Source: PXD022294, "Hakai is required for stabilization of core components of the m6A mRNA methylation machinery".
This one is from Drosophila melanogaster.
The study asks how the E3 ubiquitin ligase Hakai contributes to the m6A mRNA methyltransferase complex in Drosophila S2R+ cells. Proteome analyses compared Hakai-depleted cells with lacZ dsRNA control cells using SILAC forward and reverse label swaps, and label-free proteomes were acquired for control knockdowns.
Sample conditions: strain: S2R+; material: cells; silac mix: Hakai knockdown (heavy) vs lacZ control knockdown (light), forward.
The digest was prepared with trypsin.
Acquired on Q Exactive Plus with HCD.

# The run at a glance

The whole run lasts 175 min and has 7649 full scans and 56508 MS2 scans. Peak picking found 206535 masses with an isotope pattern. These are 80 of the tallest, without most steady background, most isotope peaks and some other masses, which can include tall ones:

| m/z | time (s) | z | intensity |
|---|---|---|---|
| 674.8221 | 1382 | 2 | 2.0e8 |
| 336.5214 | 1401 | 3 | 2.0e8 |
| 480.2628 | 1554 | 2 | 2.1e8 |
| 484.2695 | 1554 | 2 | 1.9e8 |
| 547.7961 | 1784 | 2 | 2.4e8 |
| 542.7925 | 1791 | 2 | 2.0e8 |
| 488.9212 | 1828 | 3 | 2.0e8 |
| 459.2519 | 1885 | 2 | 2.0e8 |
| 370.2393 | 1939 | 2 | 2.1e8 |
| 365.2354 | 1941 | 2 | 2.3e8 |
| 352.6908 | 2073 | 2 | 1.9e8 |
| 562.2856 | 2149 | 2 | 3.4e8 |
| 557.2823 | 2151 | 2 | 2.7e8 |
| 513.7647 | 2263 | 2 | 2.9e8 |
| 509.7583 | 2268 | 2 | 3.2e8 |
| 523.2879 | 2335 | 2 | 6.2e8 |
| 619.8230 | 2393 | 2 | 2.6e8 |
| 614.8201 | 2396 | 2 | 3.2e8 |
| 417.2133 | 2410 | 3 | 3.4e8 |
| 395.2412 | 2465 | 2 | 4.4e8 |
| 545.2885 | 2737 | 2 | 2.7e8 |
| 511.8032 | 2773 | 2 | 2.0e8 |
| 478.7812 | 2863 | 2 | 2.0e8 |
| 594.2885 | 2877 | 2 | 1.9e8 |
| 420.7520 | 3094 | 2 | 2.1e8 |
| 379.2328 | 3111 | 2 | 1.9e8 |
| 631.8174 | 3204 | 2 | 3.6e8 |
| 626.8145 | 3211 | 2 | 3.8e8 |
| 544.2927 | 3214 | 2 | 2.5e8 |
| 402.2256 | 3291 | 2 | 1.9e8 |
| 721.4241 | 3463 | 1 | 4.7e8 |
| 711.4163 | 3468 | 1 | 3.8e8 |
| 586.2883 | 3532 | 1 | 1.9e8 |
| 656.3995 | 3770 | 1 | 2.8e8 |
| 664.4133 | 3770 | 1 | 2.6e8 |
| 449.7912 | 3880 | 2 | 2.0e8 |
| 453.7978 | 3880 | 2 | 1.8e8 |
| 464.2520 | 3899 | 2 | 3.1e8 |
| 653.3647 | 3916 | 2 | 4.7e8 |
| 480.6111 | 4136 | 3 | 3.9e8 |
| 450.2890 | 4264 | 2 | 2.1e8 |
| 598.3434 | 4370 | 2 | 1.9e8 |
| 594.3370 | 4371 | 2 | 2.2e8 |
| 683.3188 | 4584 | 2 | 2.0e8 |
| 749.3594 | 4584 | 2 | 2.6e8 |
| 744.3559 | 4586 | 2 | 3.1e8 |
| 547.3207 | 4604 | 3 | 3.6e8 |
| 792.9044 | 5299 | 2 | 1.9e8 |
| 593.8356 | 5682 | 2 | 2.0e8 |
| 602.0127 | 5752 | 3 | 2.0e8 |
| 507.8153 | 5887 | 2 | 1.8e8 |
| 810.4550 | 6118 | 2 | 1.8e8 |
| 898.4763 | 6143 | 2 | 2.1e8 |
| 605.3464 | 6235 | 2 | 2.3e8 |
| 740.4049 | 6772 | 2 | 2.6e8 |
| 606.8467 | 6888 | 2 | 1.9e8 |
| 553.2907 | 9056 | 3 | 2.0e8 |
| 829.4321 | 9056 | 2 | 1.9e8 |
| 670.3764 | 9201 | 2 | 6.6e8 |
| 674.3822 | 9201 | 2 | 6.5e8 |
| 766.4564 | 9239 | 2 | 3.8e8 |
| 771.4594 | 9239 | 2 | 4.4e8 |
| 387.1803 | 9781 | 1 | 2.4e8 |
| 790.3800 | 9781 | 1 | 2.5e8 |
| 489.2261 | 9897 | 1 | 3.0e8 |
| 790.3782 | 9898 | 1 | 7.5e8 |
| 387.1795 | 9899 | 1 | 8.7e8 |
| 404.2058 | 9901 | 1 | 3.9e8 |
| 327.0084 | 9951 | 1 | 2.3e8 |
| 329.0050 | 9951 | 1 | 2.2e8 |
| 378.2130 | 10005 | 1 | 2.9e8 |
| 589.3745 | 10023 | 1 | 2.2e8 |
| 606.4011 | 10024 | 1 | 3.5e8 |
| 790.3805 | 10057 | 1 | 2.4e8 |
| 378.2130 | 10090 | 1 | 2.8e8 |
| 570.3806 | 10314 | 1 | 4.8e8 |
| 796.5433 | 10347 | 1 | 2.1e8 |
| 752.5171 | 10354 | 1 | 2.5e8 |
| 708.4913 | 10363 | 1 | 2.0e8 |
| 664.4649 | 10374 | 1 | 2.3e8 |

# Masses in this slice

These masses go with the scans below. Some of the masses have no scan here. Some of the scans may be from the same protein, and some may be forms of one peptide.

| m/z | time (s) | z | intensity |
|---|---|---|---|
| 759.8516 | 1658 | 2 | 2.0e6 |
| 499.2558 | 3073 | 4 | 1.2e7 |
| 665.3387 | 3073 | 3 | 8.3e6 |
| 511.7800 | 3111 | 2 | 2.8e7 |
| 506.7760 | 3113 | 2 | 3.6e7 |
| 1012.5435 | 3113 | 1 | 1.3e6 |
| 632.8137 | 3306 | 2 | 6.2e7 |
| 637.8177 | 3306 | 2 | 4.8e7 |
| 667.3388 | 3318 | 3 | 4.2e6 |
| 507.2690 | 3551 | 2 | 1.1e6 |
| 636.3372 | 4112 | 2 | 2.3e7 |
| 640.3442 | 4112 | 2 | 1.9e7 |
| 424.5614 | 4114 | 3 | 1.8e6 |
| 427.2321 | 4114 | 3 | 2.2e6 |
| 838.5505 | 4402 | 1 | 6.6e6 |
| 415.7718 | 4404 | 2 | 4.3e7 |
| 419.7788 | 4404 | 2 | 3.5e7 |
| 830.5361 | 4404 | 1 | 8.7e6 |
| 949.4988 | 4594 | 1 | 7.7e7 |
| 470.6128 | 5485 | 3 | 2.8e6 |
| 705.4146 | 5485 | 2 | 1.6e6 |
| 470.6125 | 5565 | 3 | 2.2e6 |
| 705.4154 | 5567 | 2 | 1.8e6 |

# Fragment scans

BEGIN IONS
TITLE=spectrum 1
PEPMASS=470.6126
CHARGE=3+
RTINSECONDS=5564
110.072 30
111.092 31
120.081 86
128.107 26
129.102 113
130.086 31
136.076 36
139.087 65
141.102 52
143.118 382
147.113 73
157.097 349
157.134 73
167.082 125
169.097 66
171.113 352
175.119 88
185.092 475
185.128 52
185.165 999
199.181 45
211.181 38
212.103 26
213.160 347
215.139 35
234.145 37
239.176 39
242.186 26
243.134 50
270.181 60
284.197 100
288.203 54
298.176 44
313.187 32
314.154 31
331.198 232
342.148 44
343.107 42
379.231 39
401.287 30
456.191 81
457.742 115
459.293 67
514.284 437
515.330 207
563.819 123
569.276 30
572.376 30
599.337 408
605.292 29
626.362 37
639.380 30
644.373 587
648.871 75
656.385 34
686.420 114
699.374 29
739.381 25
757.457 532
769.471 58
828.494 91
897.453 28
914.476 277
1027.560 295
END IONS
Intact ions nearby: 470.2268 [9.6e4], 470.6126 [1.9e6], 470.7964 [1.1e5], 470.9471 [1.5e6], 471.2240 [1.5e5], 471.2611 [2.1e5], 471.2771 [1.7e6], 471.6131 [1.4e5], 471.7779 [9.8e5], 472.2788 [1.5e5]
Peak annotations:
147.113	y1
234.145	y2
331.198	y3
459.293	y4
572.376	y5
686.420	y6
914.476	y7
457.742	y7^2+
1027.560	y8
514.284	y8^2+
563.819	y9^2+
599.337	y10^2+
648.871	y11^2+
213.160	b2
284.197	b3
129.102	y1-H2O
130.086	y1-NH3
313.187	y3-H2O
157.097	y3-H2O^2+
897.453	y7-NH3
185.165	a2
143.118	internal-VA-CO
167.082	internal-PS-H2O
171.113	internal-VA
185.092	internal-PS
242.186	internal-LK
270.181	internal-VAV
314.154	internal-LC[+125.0477]-CO
342.148	internal-LC[+125.0477]
343.107	internal-C[+125.0477]N
456.191	internal-LC[+125.0477]N
569.276	internal-LC[+125.0477]NL
Best candidate: LVAVLC[+125.0477]NLKPSK
How sure: almost certain
Runners-up: none in contention
From: Tyrosine--tRNA ligase (TyrRS, Q9VV60)

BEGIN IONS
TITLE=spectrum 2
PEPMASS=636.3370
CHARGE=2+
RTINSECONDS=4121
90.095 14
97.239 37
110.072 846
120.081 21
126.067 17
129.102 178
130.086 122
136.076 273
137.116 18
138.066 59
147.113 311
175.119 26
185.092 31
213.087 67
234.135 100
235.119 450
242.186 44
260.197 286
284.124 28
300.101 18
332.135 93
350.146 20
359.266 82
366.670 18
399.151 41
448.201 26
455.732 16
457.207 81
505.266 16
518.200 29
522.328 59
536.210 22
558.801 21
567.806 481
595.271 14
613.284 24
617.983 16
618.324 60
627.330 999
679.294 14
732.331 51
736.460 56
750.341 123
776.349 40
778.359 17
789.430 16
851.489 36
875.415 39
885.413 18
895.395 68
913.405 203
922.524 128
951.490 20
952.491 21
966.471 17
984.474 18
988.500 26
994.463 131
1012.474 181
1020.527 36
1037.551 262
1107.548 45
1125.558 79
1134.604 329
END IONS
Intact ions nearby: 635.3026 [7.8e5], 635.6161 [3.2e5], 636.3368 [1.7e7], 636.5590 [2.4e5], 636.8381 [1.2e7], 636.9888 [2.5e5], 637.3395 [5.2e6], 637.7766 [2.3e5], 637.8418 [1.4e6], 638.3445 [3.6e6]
Peak annotations:
147.113	y1
260.197	y2
359.266	y3
522.328	y4
736.460	y6
851.489	y7
922.524	y8
1037.551	y9
1134.604	y10
567.806	y10^2+
235.119	b2
350.146	b3
536.210	b5
750.341	b7
913.405	b8
457.207	b8^2+
1012.474	b9
1125.558	b10
129.102	y1-H2O
130.086	y1-NH3
242.186	y2-H2O
1020.527	y9-NH3
558.801	y10-H2O^2+
332.135	b3-H2O
518.200	b5-H2O
732.331	b7-H2O
366.670	b7-H2O^2+
895.395	b8-H2O
448.201	b8-H2O^2+
994.463	b9-H2O
1107.548	b10-H2O
885.413	a8
984.474	a9
627.330	p-H2O^2+
185.092	internal-PD-CO
213.087	internal-PD
284.124	internal-PDA
399.151	internal-PDAD
613.284	internal-PDADTL
110.072	imm. H
136.076	imm. Y
Best candidate: HPDADTLYVLK
How sure: almost certain
Runners-up: none in contention
From: Tyrosine--tRNA ligase (TyrRS, Q9VV60)

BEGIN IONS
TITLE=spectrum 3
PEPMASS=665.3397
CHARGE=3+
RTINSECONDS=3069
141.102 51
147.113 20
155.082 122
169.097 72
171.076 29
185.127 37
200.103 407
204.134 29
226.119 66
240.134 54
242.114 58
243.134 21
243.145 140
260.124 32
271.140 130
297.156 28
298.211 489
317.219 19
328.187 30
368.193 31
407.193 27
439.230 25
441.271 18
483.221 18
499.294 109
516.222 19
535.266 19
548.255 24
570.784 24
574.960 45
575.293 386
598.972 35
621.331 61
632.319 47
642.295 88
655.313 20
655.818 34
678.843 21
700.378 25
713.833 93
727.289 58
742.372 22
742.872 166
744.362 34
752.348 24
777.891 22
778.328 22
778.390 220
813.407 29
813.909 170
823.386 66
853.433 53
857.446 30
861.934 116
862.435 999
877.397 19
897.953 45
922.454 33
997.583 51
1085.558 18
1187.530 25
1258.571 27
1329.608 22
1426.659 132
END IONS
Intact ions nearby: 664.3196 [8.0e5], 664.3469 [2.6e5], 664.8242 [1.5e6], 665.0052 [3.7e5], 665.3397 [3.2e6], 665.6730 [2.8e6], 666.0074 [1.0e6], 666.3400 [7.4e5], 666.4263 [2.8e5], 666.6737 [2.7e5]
Peak annotations:
185.127	y1
298.211	y2
997.583	y8
499.294	y8^2+
621.331	y10^2+
678.843	y11^2+
742.872	y13^2+
778.390	y14^2+
813.909	y15^2+
862.435	y16^2+
897.953	y17^2+
598.972	y17^3+
200.103	b3
271.140	b4
368.193	b5
439.230	b6
853.433	y16-H2O^2+
243.145	a4
141.102	internal-AP-CO
169.097	internal-AP
240.134	internal-AAP
297.156	internal-GAAP
483.221	internal-PAAGAD
Best candidate: AGAAPAAGADEDAPHR[+10.0083]LDIR[+10.0083]
How sure: almost certain
Runners-up: none in contention
From: Tyrosine--tRNA ligase (TyrRS, Q9VV60)

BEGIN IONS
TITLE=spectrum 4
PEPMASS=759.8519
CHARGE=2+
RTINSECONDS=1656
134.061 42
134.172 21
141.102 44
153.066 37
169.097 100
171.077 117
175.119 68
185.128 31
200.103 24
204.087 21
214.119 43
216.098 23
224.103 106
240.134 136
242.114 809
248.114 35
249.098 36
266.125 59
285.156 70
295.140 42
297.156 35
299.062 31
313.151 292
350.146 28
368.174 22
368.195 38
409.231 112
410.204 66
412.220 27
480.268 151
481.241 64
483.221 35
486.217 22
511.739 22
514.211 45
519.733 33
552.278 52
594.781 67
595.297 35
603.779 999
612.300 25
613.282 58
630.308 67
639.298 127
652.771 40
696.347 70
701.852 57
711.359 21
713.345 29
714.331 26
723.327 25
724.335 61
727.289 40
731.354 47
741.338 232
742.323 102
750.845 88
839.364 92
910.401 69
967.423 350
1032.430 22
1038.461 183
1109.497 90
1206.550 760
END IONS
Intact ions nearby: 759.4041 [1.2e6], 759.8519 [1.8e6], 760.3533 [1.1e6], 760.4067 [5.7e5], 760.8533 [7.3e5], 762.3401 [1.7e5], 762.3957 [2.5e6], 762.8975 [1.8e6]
Peak annotations:
175.119	y1
409.231	y3
480.268	y4
595.297	y5
724.335	y6
839.364	y7
910.401	y8
967.423	y9
1038.461	y10
519.733	y10^2+
1109.497	y11
1206.550	y12
603.779	y12^2+
639.298	y13^2+
171.077	b2
242.114	b3
313.151	b4
410.204	b5
481.241	b6
552.278	b7
153.066	b2-H2O
224.103	b3-H2O
295.140	b4-H2O
214.119	a3
285.156	a4
750.845	p-H2O^2+
141.102	internal-AP-CO
169.097	internal-AP
200.103	internal-GAA
240.134	internal-AAP
297.156	internal-GAAP
368.195	internal-PAAGA
483.221	internal-PAAGAD
Best candidate: [+42.0106]-AGAAPAAGADEDAPHR
How sure: highly likely
Runners-up: none in contention
From: Tyrosine--tRNA ligase (TyrRS, Q9VV60)

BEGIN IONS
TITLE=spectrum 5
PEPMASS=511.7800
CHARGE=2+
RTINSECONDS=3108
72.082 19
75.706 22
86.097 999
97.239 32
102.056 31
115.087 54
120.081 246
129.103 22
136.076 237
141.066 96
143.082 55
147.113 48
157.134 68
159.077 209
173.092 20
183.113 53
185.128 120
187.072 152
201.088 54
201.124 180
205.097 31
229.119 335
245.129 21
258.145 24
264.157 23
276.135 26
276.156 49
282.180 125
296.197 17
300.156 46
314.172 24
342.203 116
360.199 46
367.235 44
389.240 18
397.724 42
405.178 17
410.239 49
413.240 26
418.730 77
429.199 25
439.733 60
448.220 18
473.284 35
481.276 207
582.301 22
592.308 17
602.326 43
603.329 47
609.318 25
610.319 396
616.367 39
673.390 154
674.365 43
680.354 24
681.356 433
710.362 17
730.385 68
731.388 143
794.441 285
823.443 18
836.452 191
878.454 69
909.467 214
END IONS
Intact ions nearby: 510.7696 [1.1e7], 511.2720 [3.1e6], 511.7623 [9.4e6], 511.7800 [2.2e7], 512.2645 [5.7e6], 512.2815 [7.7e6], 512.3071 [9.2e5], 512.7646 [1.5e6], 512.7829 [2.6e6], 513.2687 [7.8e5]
Peak annotations:
185.128	y1
282.180	y2
410.239	y3
481.276	y4
610.319	y5
681.356	y6
794.441	y7
397.724	y7^2+
909.467	y8
229.119	b2
342.203	b3
413.240	b4
592.308	y5-H2O
201.124	a2
173.092	internal-AE-CO
201.088	internal-AE
300.156	internal-DLA
314.172	internal-LAE
429.199	internal-DLAE
86.097	imm. L/I
102.056	imm. E
Best candidate: IDLAEAQPR[+10.0083]
How sure: almost certain
Runners-up: none in contention
From: Tyrosine--tRNA ligase (TyrRS, Q9VV60)

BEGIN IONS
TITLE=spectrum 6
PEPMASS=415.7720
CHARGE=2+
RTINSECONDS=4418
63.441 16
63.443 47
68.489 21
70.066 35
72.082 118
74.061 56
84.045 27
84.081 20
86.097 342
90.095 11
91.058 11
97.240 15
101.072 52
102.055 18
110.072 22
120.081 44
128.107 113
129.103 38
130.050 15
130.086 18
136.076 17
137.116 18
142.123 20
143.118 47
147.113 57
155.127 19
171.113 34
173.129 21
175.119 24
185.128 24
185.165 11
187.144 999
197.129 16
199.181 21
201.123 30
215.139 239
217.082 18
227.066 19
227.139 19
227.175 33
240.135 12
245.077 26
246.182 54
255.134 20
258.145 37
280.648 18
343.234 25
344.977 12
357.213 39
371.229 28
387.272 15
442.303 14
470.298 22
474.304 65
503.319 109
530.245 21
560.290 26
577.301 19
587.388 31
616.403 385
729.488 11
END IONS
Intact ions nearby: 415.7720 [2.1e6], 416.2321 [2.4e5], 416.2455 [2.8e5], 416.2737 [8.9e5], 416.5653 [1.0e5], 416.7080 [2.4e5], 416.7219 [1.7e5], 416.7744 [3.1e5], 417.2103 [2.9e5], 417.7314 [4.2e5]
Peak annotations:
147.113	y1
246.182	y2
503.319	y5
616.403	y6
729.488	y7
215.139	b2
129.103	y1-H2O
130.086	y1-NH3
197.129	b2-H2O
74.061	a1
187.144	a2
143.118	internal-GL-CO
171.113	internal-GL
173.129	internal-IS-CO
199.181	internal-II-CO
201.123	internal-IS
227.175	internal-II
240.135	internal-ISG-H2O
258.145	internal-ISG
357.213	internal-SGLV
371.229	internal-IISG
72.082	imm. V
84.081	imm. K-NH3
86.097	imm. L/I
Best candidate: TIISGLVK
How sure: highly likely
Runners-up: none in contention
From: Tyrosine--tRNA ligase (TyrRS, Q9VV60)

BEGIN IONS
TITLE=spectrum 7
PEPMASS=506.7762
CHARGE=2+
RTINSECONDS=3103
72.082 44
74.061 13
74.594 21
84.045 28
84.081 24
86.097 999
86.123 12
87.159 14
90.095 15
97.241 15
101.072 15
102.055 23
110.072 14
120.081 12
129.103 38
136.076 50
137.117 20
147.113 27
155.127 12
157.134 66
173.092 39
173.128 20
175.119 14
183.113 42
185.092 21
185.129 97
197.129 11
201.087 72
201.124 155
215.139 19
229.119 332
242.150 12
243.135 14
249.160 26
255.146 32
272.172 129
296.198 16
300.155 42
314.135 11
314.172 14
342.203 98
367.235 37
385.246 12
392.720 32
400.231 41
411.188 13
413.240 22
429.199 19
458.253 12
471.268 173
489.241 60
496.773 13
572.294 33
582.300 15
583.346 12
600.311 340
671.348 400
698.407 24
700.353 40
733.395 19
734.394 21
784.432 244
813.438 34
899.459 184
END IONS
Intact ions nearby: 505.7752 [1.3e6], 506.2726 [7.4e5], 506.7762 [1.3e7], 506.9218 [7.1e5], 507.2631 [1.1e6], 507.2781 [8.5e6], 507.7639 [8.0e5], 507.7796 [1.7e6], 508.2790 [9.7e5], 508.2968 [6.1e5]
Relative to scan 5, this peptide measures about 10.01 Da lighter. Shared peaks include that scan's b2, b3 and b4. Moved by the same mass: scan 5's y1 to 175.119, y2 to 272.172, y3 to 400.231, y4 to 471.268, y5 to 600.311.
Peak annotations:
175.119	y1
272.172	y2
400.231	y3
471.268	y4
600.311	y5
671.348	y6
784.432	y7
392.720	y7^2+
899.459	y8
229.119	b2
342.203	b3
413.240	b4
255.146	y2-NH3
582.300	y5-H2O
201.124	a2
385.246	a4
157.134	internal-LA-CO
173.092	internal-AE-CO
185.129	internal-LA
201.087	internal-AE
300.155	internal-DLA
314.172	internal-LAE
429.199	internal-DLAE
84.045	imm. E-H2O
86.097	imm. L/I
101.072	imm. Q
102.055	imm. E
Best candidate: IDLAEAQPR
How sure: almost certain
Runners-up: none in contention
From: Tyrosine--tRNA ligase (TyrRS, Q9VV60)

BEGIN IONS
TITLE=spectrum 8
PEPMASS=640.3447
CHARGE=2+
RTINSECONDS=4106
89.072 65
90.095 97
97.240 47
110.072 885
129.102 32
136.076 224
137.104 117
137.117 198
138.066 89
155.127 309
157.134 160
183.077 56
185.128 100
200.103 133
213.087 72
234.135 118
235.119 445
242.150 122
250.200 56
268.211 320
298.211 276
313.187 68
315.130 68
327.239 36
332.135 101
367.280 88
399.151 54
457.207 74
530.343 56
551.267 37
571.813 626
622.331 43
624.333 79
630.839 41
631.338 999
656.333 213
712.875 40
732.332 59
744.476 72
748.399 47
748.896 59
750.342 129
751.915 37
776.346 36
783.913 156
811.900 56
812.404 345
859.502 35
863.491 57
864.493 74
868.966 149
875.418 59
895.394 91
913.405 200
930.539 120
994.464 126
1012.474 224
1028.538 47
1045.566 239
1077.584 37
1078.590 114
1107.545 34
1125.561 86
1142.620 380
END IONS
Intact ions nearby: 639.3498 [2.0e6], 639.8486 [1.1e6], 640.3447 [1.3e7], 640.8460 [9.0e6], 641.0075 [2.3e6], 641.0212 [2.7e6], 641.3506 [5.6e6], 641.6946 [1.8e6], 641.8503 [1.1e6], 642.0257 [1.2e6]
Compared with scan 2, the neutral mass is about 8.02 Da heavier. Shared peaks include that scan's b2, b7, b8, b8^2+, b9 and b10. Moved by the same mass: that scan's y1 to 155.127, y2 to 268.211, y3 to 367.280, y4 to 530.343, y6 to 744.476.
Peak annotations:
155.127	y1
268.211	y2
367.280	y3
530.343	y4
744.476	y6
859.502	y7
930.539	y8
1045.566	y9
1142.620	y10
571.813	y10^2+
235.119	b2
750.342	b7
913.405	b8
457.207	b8^2+
1012.474	b9
1125.561	b10
137.117	y1-H2O
250.200	y2-H2O
1028.538	y9-NH3
332.135	b3-H2O
732.332	b7-H2O
895.394	b8-H2O
994.464	b9-H2O
1107.545	b10-H2O
631.338	p-H2O^2+
213.087	internal-PD
399.151	internal-PDAD
110.072	imm. H
136.076	imm. Y
Best candidate: HPDADTLYVLK[+8.0142]
How sure: almost certain
Runners-up: none in contention
From: Tyrosine--tRNA ligase (TyrRS, Q9VV60)

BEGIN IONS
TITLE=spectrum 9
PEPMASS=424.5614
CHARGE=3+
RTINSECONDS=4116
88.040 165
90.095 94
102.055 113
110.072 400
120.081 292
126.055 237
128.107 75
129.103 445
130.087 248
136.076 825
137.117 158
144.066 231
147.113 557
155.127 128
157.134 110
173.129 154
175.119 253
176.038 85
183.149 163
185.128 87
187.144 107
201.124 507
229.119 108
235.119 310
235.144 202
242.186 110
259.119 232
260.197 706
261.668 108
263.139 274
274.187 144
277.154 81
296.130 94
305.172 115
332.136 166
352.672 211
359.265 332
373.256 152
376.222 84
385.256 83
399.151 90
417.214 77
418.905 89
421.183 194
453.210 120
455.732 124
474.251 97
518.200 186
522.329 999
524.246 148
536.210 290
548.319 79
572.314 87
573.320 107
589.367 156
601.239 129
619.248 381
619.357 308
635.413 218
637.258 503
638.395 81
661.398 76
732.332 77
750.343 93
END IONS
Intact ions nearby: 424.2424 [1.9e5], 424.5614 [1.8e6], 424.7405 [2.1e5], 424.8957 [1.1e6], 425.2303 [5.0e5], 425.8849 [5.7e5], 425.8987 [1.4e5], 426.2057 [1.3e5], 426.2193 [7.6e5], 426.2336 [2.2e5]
The same neutral mass as scan 2, in a different charge state and at about the same time. Shared peaks include scan 2's b2, b5, b7, y1, y2, y3 and y4.
Peak annotations:
147.113	y1
260.197	y2
359.265	y3
522.329	y4
261.668	y4^2+
635.413	y5
235.119	b2
421.183	b4
536.210	b5
637.258	b6
750.343	b7
129.103	y1-H2O
130.087	y1-NH3
242.186	y2-H2O
332.136	b3-H2O
518.200	b5-H2O
619.248	b6-H2O
732.332	b7-H2O
235.144	internal-YV-CO
263.139	internal-YV
277.154	internal-LY
376.222	internal-LYV
399.151	internal-PDAD
88.040	imm. D
110.072	imm. H
136.076	imm. Y
Best candidate: HPDADTLYVLK
How sure: almost certain
Runners-up: none in contention
From: Tyrosine--tRNA ligase (TyrRS, Q9VV60)

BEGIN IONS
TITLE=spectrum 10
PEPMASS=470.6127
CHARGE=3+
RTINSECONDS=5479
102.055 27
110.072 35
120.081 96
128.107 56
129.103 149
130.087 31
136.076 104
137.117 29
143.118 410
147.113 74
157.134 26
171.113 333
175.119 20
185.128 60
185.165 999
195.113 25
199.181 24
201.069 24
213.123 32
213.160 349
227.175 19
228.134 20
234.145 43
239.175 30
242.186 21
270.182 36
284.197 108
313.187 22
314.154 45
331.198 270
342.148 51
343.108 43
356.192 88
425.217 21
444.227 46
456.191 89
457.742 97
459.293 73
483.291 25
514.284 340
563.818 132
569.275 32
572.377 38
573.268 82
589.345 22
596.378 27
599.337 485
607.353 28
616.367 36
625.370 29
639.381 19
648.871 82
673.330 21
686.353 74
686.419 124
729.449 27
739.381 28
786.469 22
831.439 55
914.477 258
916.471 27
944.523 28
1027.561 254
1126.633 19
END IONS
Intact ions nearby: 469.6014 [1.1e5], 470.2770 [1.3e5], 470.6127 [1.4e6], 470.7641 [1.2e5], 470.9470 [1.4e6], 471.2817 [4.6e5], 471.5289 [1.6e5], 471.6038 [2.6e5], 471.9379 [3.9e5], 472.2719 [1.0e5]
Same precursor as scan 1. Shared peaks include scan 1's y6, y7, y7^2+, y8, y8^2+, y9^2+, y10^2+ and y11^2+.
Peak annotations:
147.113	y1
234.145	y2
331.198	y3
459.293	y4
572.377	y5
686.419	y6
914.477	y7
457.742	y7^2+
1027.561	y8
514.284	y8^2+
1126.633	y9
563.818	y9^2+
599.337	y10^2+
648.871	y11^2+
213.160	b2
284.197	b3
129.103	y1-H2O
130.087	y1-NH3
313.187	y3-H2O
185.165	a2
143.118	internal-VA-CO
171.113	internal-VA
228.134	internal-NL
242.186	internal-LK
270.182	internal-VAV
314.154	internal-LC[+125.0477]-CO
342.148	internal-LC[+125.0477]
343.108	internal-C[+125.0477]N
456.191	internal-LC[+125.0477]N
569.275	internal-LC[+125.0477]NL
Best candidate: LVAVLC[+125.0477]NLKPSK
How sure: almost certain
Runners-up: none in contention
From: Tyrosine--tRNA ligase (TyrRS, Q9VV60)

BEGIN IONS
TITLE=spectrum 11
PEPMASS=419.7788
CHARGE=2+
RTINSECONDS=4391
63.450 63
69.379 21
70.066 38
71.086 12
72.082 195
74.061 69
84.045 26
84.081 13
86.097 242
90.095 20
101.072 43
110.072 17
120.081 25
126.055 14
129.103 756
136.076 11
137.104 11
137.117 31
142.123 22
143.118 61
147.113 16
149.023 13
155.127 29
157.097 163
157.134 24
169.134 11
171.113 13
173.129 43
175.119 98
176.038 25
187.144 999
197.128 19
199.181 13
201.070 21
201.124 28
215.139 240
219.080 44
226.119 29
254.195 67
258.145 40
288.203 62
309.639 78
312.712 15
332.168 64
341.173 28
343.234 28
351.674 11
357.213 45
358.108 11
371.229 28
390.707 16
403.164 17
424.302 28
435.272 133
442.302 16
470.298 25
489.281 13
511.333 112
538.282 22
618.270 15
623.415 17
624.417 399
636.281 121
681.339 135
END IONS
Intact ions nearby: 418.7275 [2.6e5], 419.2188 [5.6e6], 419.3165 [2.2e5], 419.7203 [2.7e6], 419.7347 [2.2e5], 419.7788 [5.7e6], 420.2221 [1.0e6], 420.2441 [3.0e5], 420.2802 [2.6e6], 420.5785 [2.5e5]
Against scan 6, this peptide measures about 8.01 Da heavier. The peaks in common include that scan's b2. Shifted by that mass: that scan's y1 to 155.127, y2 to 254.195, y5 to 511.333, y6 to 624.417.
Peak annotations:
155.127	y1
254.195	y2
424.302	y4
511.333	y5
624.417	y6
312.712	y6^2+
215.139	b2
137.117	y1-H2O
197.128	b2-H2O
74.061	a1
187.144	a2
143.118	internal-GL-CO
171.113	internal-GL
173.129	internal-IS-CO
201.124	internal-IS
258.145	internal-ISG
357.213	internal-SGLV
371.229	internal-IISG
72.082	imm. V
86.097	imm. L/I
Best candidate: TIISGLVK[+8.0142]
How sure: almost certain
Runners-up: none in contention
From: Tyrosine--tRNA ligase (TyrRS, Q9VV60)

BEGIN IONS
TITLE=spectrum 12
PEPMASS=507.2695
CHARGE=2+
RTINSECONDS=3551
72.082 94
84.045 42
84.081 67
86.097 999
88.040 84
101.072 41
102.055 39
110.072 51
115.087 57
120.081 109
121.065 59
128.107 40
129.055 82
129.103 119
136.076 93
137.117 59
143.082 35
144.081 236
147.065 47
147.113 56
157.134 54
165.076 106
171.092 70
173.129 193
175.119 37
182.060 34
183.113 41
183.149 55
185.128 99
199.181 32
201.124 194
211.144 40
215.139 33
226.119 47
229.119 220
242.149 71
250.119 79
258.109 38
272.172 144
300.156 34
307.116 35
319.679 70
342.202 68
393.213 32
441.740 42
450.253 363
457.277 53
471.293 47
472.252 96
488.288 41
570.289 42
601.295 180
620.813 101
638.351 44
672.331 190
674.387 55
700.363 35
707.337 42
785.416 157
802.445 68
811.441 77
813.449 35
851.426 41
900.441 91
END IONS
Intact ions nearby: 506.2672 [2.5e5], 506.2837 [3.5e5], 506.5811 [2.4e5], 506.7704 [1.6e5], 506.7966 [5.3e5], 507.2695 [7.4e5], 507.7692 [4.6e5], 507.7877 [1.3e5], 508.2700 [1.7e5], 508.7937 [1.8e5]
Compared with scan 7, the neutral mass is about 0.99 Da heavier. Shared peaks include that scan's b2, b3, y1 and y2. Moved by the same mass, divided by the ion's charge: scan 7's y4 to 472.252, y5 to 601.295, y6 to 672.331, y7 to 785.416, y7^2+ to 393.213.
Peak annotations:
175.119	y1
272.172	y2
472.252	y4
601.295	y5
672.331	y6
785.416	y7
393.213	y7^2+
900.441	y8
229.119	b2
342.202	b3
201.124	a2
300.156	internal-DLA
84.045	imm. E-H2O
86.097	imm. L/I
88.040	imm. D
102.055	imm. E
Best candidate: IDLAEAQ[+0.9840]PR
How sure: almost certain
Runners-up: none in contention
From: Tyrosine--tRNA ligase (TyrRS, Q9VV60)

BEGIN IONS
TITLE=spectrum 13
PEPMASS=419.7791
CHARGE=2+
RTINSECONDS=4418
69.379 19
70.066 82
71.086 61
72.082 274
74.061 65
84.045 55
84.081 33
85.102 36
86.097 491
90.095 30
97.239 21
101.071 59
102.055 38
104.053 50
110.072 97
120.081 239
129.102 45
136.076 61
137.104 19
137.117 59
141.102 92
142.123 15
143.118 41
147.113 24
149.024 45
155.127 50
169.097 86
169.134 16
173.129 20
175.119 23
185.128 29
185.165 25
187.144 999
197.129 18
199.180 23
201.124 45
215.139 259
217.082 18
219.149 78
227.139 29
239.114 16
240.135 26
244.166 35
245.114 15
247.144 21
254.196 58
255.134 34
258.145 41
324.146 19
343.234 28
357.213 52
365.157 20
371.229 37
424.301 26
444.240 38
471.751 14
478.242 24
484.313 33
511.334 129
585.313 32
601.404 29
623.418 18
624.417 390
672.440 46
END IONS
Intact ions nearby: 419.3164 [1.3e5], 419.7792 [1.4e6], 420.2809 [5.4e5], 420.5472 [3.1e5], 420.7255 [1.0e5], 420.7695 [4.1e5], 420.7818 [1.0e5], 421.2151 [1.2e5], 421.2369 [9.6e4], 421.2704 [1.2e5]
Same precursor as scan 11 and at about the same time. The peaks in common include that scan's b2, y1, y2, y4, y5 and y6.
Peak annotations:
155.127	y1
254.196	y2
424.301	y4
511.334	y5
624.417	y6
215.139	b2
137.117	y1-H2O
197.129	b2-H2O
74.061	a1
187.144	a2
173.129	internal-IS-CO
201.124	internal-IS
240.135	internal-ISG-H2O
258.145	internal-ISG
357.213	internal-SGLV
371.229	internal-IISG
72.082	imm. V
86.097	imm. L/I
Best candidate: TIISGLVK[+8.0142]
How sure: almost certain
Runners-up: none in contention
From: Tyrosine--tRNA ligase (TyrRS, Q9VV60)

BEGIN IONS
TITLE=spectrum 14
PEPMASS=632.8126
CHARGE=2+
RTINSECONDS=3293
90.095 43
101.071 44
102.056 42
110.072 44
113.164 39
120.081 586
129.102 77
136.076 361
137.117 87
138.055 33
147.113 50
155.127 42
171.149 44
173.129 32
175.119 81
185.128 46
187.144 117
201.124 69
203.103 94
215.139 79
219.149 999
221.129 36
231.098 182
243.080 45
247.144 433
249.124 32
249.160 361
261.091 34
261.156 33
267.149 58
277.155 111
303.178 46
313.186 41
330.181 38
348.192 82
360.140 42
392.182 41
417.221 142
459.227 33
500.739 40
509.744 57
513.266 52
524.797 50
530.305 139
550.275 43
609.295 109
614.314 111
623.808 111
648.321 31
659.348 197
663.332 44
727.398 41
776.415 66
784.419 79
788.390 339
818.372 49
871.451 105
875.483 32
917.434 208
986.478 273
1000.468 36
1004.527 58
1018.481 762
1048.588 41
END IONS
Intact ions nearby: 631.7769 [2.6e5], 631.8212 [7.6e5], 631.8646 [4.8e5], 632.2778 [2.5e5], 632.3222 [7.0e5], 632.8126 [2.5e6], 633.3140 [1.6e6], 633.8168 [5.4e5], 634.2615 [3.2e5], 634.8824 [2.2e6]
Peak annotations:
175.119	y1
303.178	y2
417.221	y3
530.305	y4
659.348	y5
330.181	y5^2+
788.390	y6
917.434	y7
1018.481	y8
509.744	y8^2+
247.144	b2
348.192	b3
1000.468	y8-H2O
500.739	y8-H2O^2+
550.275	y9-H2O^2+
219.149	a2
623.808	p-H2O^2+
173.129	internal-VT-CO
201.124	internal-VT
203.103	internal-TE-CO
231.098	internal-TE
360.140	internal-TEE
101.071	imm. Q
102.056	imm. E
120.081	imm. F
Best candidate: FVTEEELNQR
How sure: almost certain
Runners-up: none in contention
From: Tyrosine--tRNA ligase (TyrRS, Q9VV60)

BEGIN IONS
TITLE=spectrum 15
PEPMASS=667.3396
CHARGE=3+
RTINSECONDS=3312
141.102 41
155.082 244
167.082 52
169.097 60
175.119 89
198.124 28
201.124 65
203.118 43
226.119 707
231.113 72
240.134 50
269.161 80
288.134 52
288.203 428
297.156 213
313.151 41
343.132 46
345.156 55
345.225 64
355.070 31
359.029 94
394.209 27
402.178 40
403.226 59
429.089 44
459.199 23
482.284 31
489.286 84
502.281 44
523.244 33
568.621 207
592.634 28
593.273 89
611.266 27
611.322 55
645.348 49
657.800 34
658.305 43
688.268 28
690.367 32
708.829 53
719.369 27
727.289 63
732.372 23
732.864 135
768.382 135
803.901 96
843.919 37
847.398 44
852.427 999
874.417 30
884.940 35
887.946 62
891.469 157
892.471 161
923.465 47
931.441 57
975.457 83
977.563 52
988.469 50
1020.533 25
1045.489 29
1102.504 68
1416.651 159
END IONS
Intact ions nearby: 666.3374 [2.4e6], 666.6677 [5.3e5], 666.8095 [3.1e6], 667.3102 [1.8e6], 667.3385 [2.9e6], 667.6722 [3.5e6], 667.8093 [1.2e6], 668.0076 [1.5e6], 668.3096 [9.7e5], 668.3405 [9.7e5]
Peak annotations:
175.119	y1
288.203	y2
403.226	y3
977.563	y8
489.286	y8^2+
611.322	y10^2+
732.864	y13^2+
768.382	y14^2+
803.901	y15^2+
852.427	y16^2+
887.946	y17^2+
923.465	y18^2+
155.082	b2
226.119	b3
297.156	b4
394.209	b5
843.919	y16-NH3^2+
198.124	a3
269.161	a4
141.102	internal-AP-CO
169.097	internal-AP
240.134	internal-AAP
Best candidate: [+26.0157]-AGAAPAAGADEDAPHRLDIR
How sure: highly likely
Runners-up: none in contention
From: Tyrosine--tRNA ligase (TyrRS, Q9VV60)

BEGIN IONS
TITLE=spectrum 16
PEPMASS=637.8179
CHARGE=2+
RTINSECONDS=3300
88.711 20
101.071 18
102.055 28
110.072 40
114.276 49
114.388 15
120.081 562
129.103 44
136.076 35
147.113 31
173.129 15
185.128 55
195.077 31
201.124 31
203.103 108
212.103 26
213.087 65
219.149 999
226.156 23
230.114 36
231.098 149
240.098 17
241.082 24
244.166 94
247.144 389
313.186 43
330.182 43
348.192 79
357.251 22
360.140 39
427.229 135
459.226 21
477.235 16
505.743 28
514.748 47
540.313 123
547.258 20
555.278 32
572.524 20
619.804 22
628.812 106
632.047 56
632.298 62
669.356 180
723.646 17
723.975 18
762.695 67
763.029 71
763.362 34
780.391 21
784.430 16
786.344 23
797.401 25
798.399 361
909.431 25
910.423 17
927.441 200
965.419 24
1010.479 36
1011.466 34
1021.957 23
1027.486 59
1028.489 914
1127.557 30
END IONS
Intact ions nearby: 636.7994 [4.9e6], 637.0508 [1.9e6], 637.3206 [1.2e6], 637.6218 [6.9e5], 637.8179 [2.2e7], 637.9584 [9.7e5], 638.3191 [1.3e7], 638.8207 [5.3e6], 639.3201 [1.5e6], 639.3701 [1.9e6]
Compared with scan 14, this peptide measures about 10.01 Da heavier. Shared peaks include scan 14's b2 and b3. Shifted by that mass: that scan's y1 to 185.128, y2 to 313.186, y3 to 427.229, y4 to 540.313, y5 to 669.356.
Peak annotations:
185.128	y1
313.186	y2
427.229	y3
540.313	y4
669.356	y5
798.399	y6
927.441	y7
1028.489	y8
514.748	y8^2+
1127.557	y9
247.144	b2
348.192	b3
477.235	b4
780.391	y6-H2O
909.431	y7-H2O
910.423	y7-NH3
1010.479	y8-H2O
1011.466	y8-NH3
505.743	y8-H2O^2+
555.278	y9-H2O^2+
330.182	b3-H2O
459.226	b4-H2O
219.149	a2
628.812	p-H2O^2+
173.129	internal-VT-CO
201.124	internal-VT
203.103	internal-TE-CO
213.087	internal-TE-H2O
231.098	internal-TE
360.140	internal-TEE
101.071	imm. Q
102.055	imm. E
120.081	imm. F
Best candidate: FVTEEELNQR[+10.0083]
How sure: almost certain
Runners-up: none in contention
From: Tyrosine--tRNA ligase (TyrRS, Q9VV60)

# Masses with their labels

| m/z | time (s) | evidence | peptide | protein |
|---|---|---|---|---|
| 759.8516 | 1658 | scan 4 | [+42.0106]-AGAAPAAGADEDAPHR | TyrRS |
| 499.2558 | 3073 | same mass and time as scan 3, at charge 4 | AGAAPAAGADEDAPHR[+10.0083]LDIR[+10.0083] | TyrRS |
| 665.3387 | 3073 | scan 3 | AGAAPAAGADEDAPHR[+10.0083]LDIR[+10.0083] | TyrRS |
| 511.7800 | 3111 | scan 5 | IDLAEAQPR[+10.0083] | TyrRS |
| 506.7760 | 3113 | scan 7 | IDLAEAQPR | TyrRS |
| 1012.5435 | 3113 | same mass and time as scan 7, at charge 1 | IDLAEAQPR | TyrRS |
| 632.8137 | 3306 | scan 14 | FVTEEELNQR | TyrRS |
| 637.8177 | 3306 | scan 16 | FVTEEELNQR[+10.0083] | TyrRS |
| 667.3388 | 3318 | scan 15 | [+26.0157]-AGAAPAAGADEDAPHRLDIR | TyrRS |
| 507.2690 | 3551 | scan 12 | IDLAEAQ[+0.9840]PR | TyrRS |
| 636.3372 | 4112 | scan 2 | HPDADTLYVLK | TyrRS |
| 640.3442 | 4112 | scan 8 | HPDADTLYVLK[+8.0142] | TyrRS |
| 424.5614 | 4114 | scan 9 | HPDADTLYVLK | TyrRS |
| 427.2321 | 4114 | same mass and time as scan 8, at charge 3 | HPDADTLYVLK[+8.0142] | TyrRS |
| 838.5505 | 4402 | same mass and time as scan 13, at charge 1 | TIISGLVK[+8.0142] | TyrRS |
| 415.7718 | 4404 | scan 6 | TIISGLVK | TyrRS |
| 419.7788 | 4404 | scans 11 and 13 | TIISGLVK[+8.0142] | TyrRS |
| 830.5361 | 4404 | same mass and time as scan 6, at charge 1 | TIISGLVK | TyrRS |
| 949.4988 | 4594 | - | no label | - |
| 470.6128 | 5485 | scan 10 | LVAVLC[+125.0477]NLKPSK | TyrRS |
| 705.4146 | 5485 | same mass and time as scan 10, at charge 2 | LVAVLC[+125.0477]NLKPSK | TyrRS |
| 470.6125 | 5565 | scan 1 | LVAVLC[+125.0477]NLKPSK | TyrRS |
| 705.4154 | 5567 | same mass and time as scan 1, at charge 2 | LVAVLC[+125.0477]NLKPSK | TyrRS |

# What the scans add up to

- Scans 1, 2, 3, 4, 5, 6, 7, 8, 9, 10, 11, 12, 13, 14, 15 and 16: 7 peptides of Tyrosine--tRNA ligase (TyrRS, Q9VV60). These scans cover residues 351-370 and 380-429 of its 525 residues.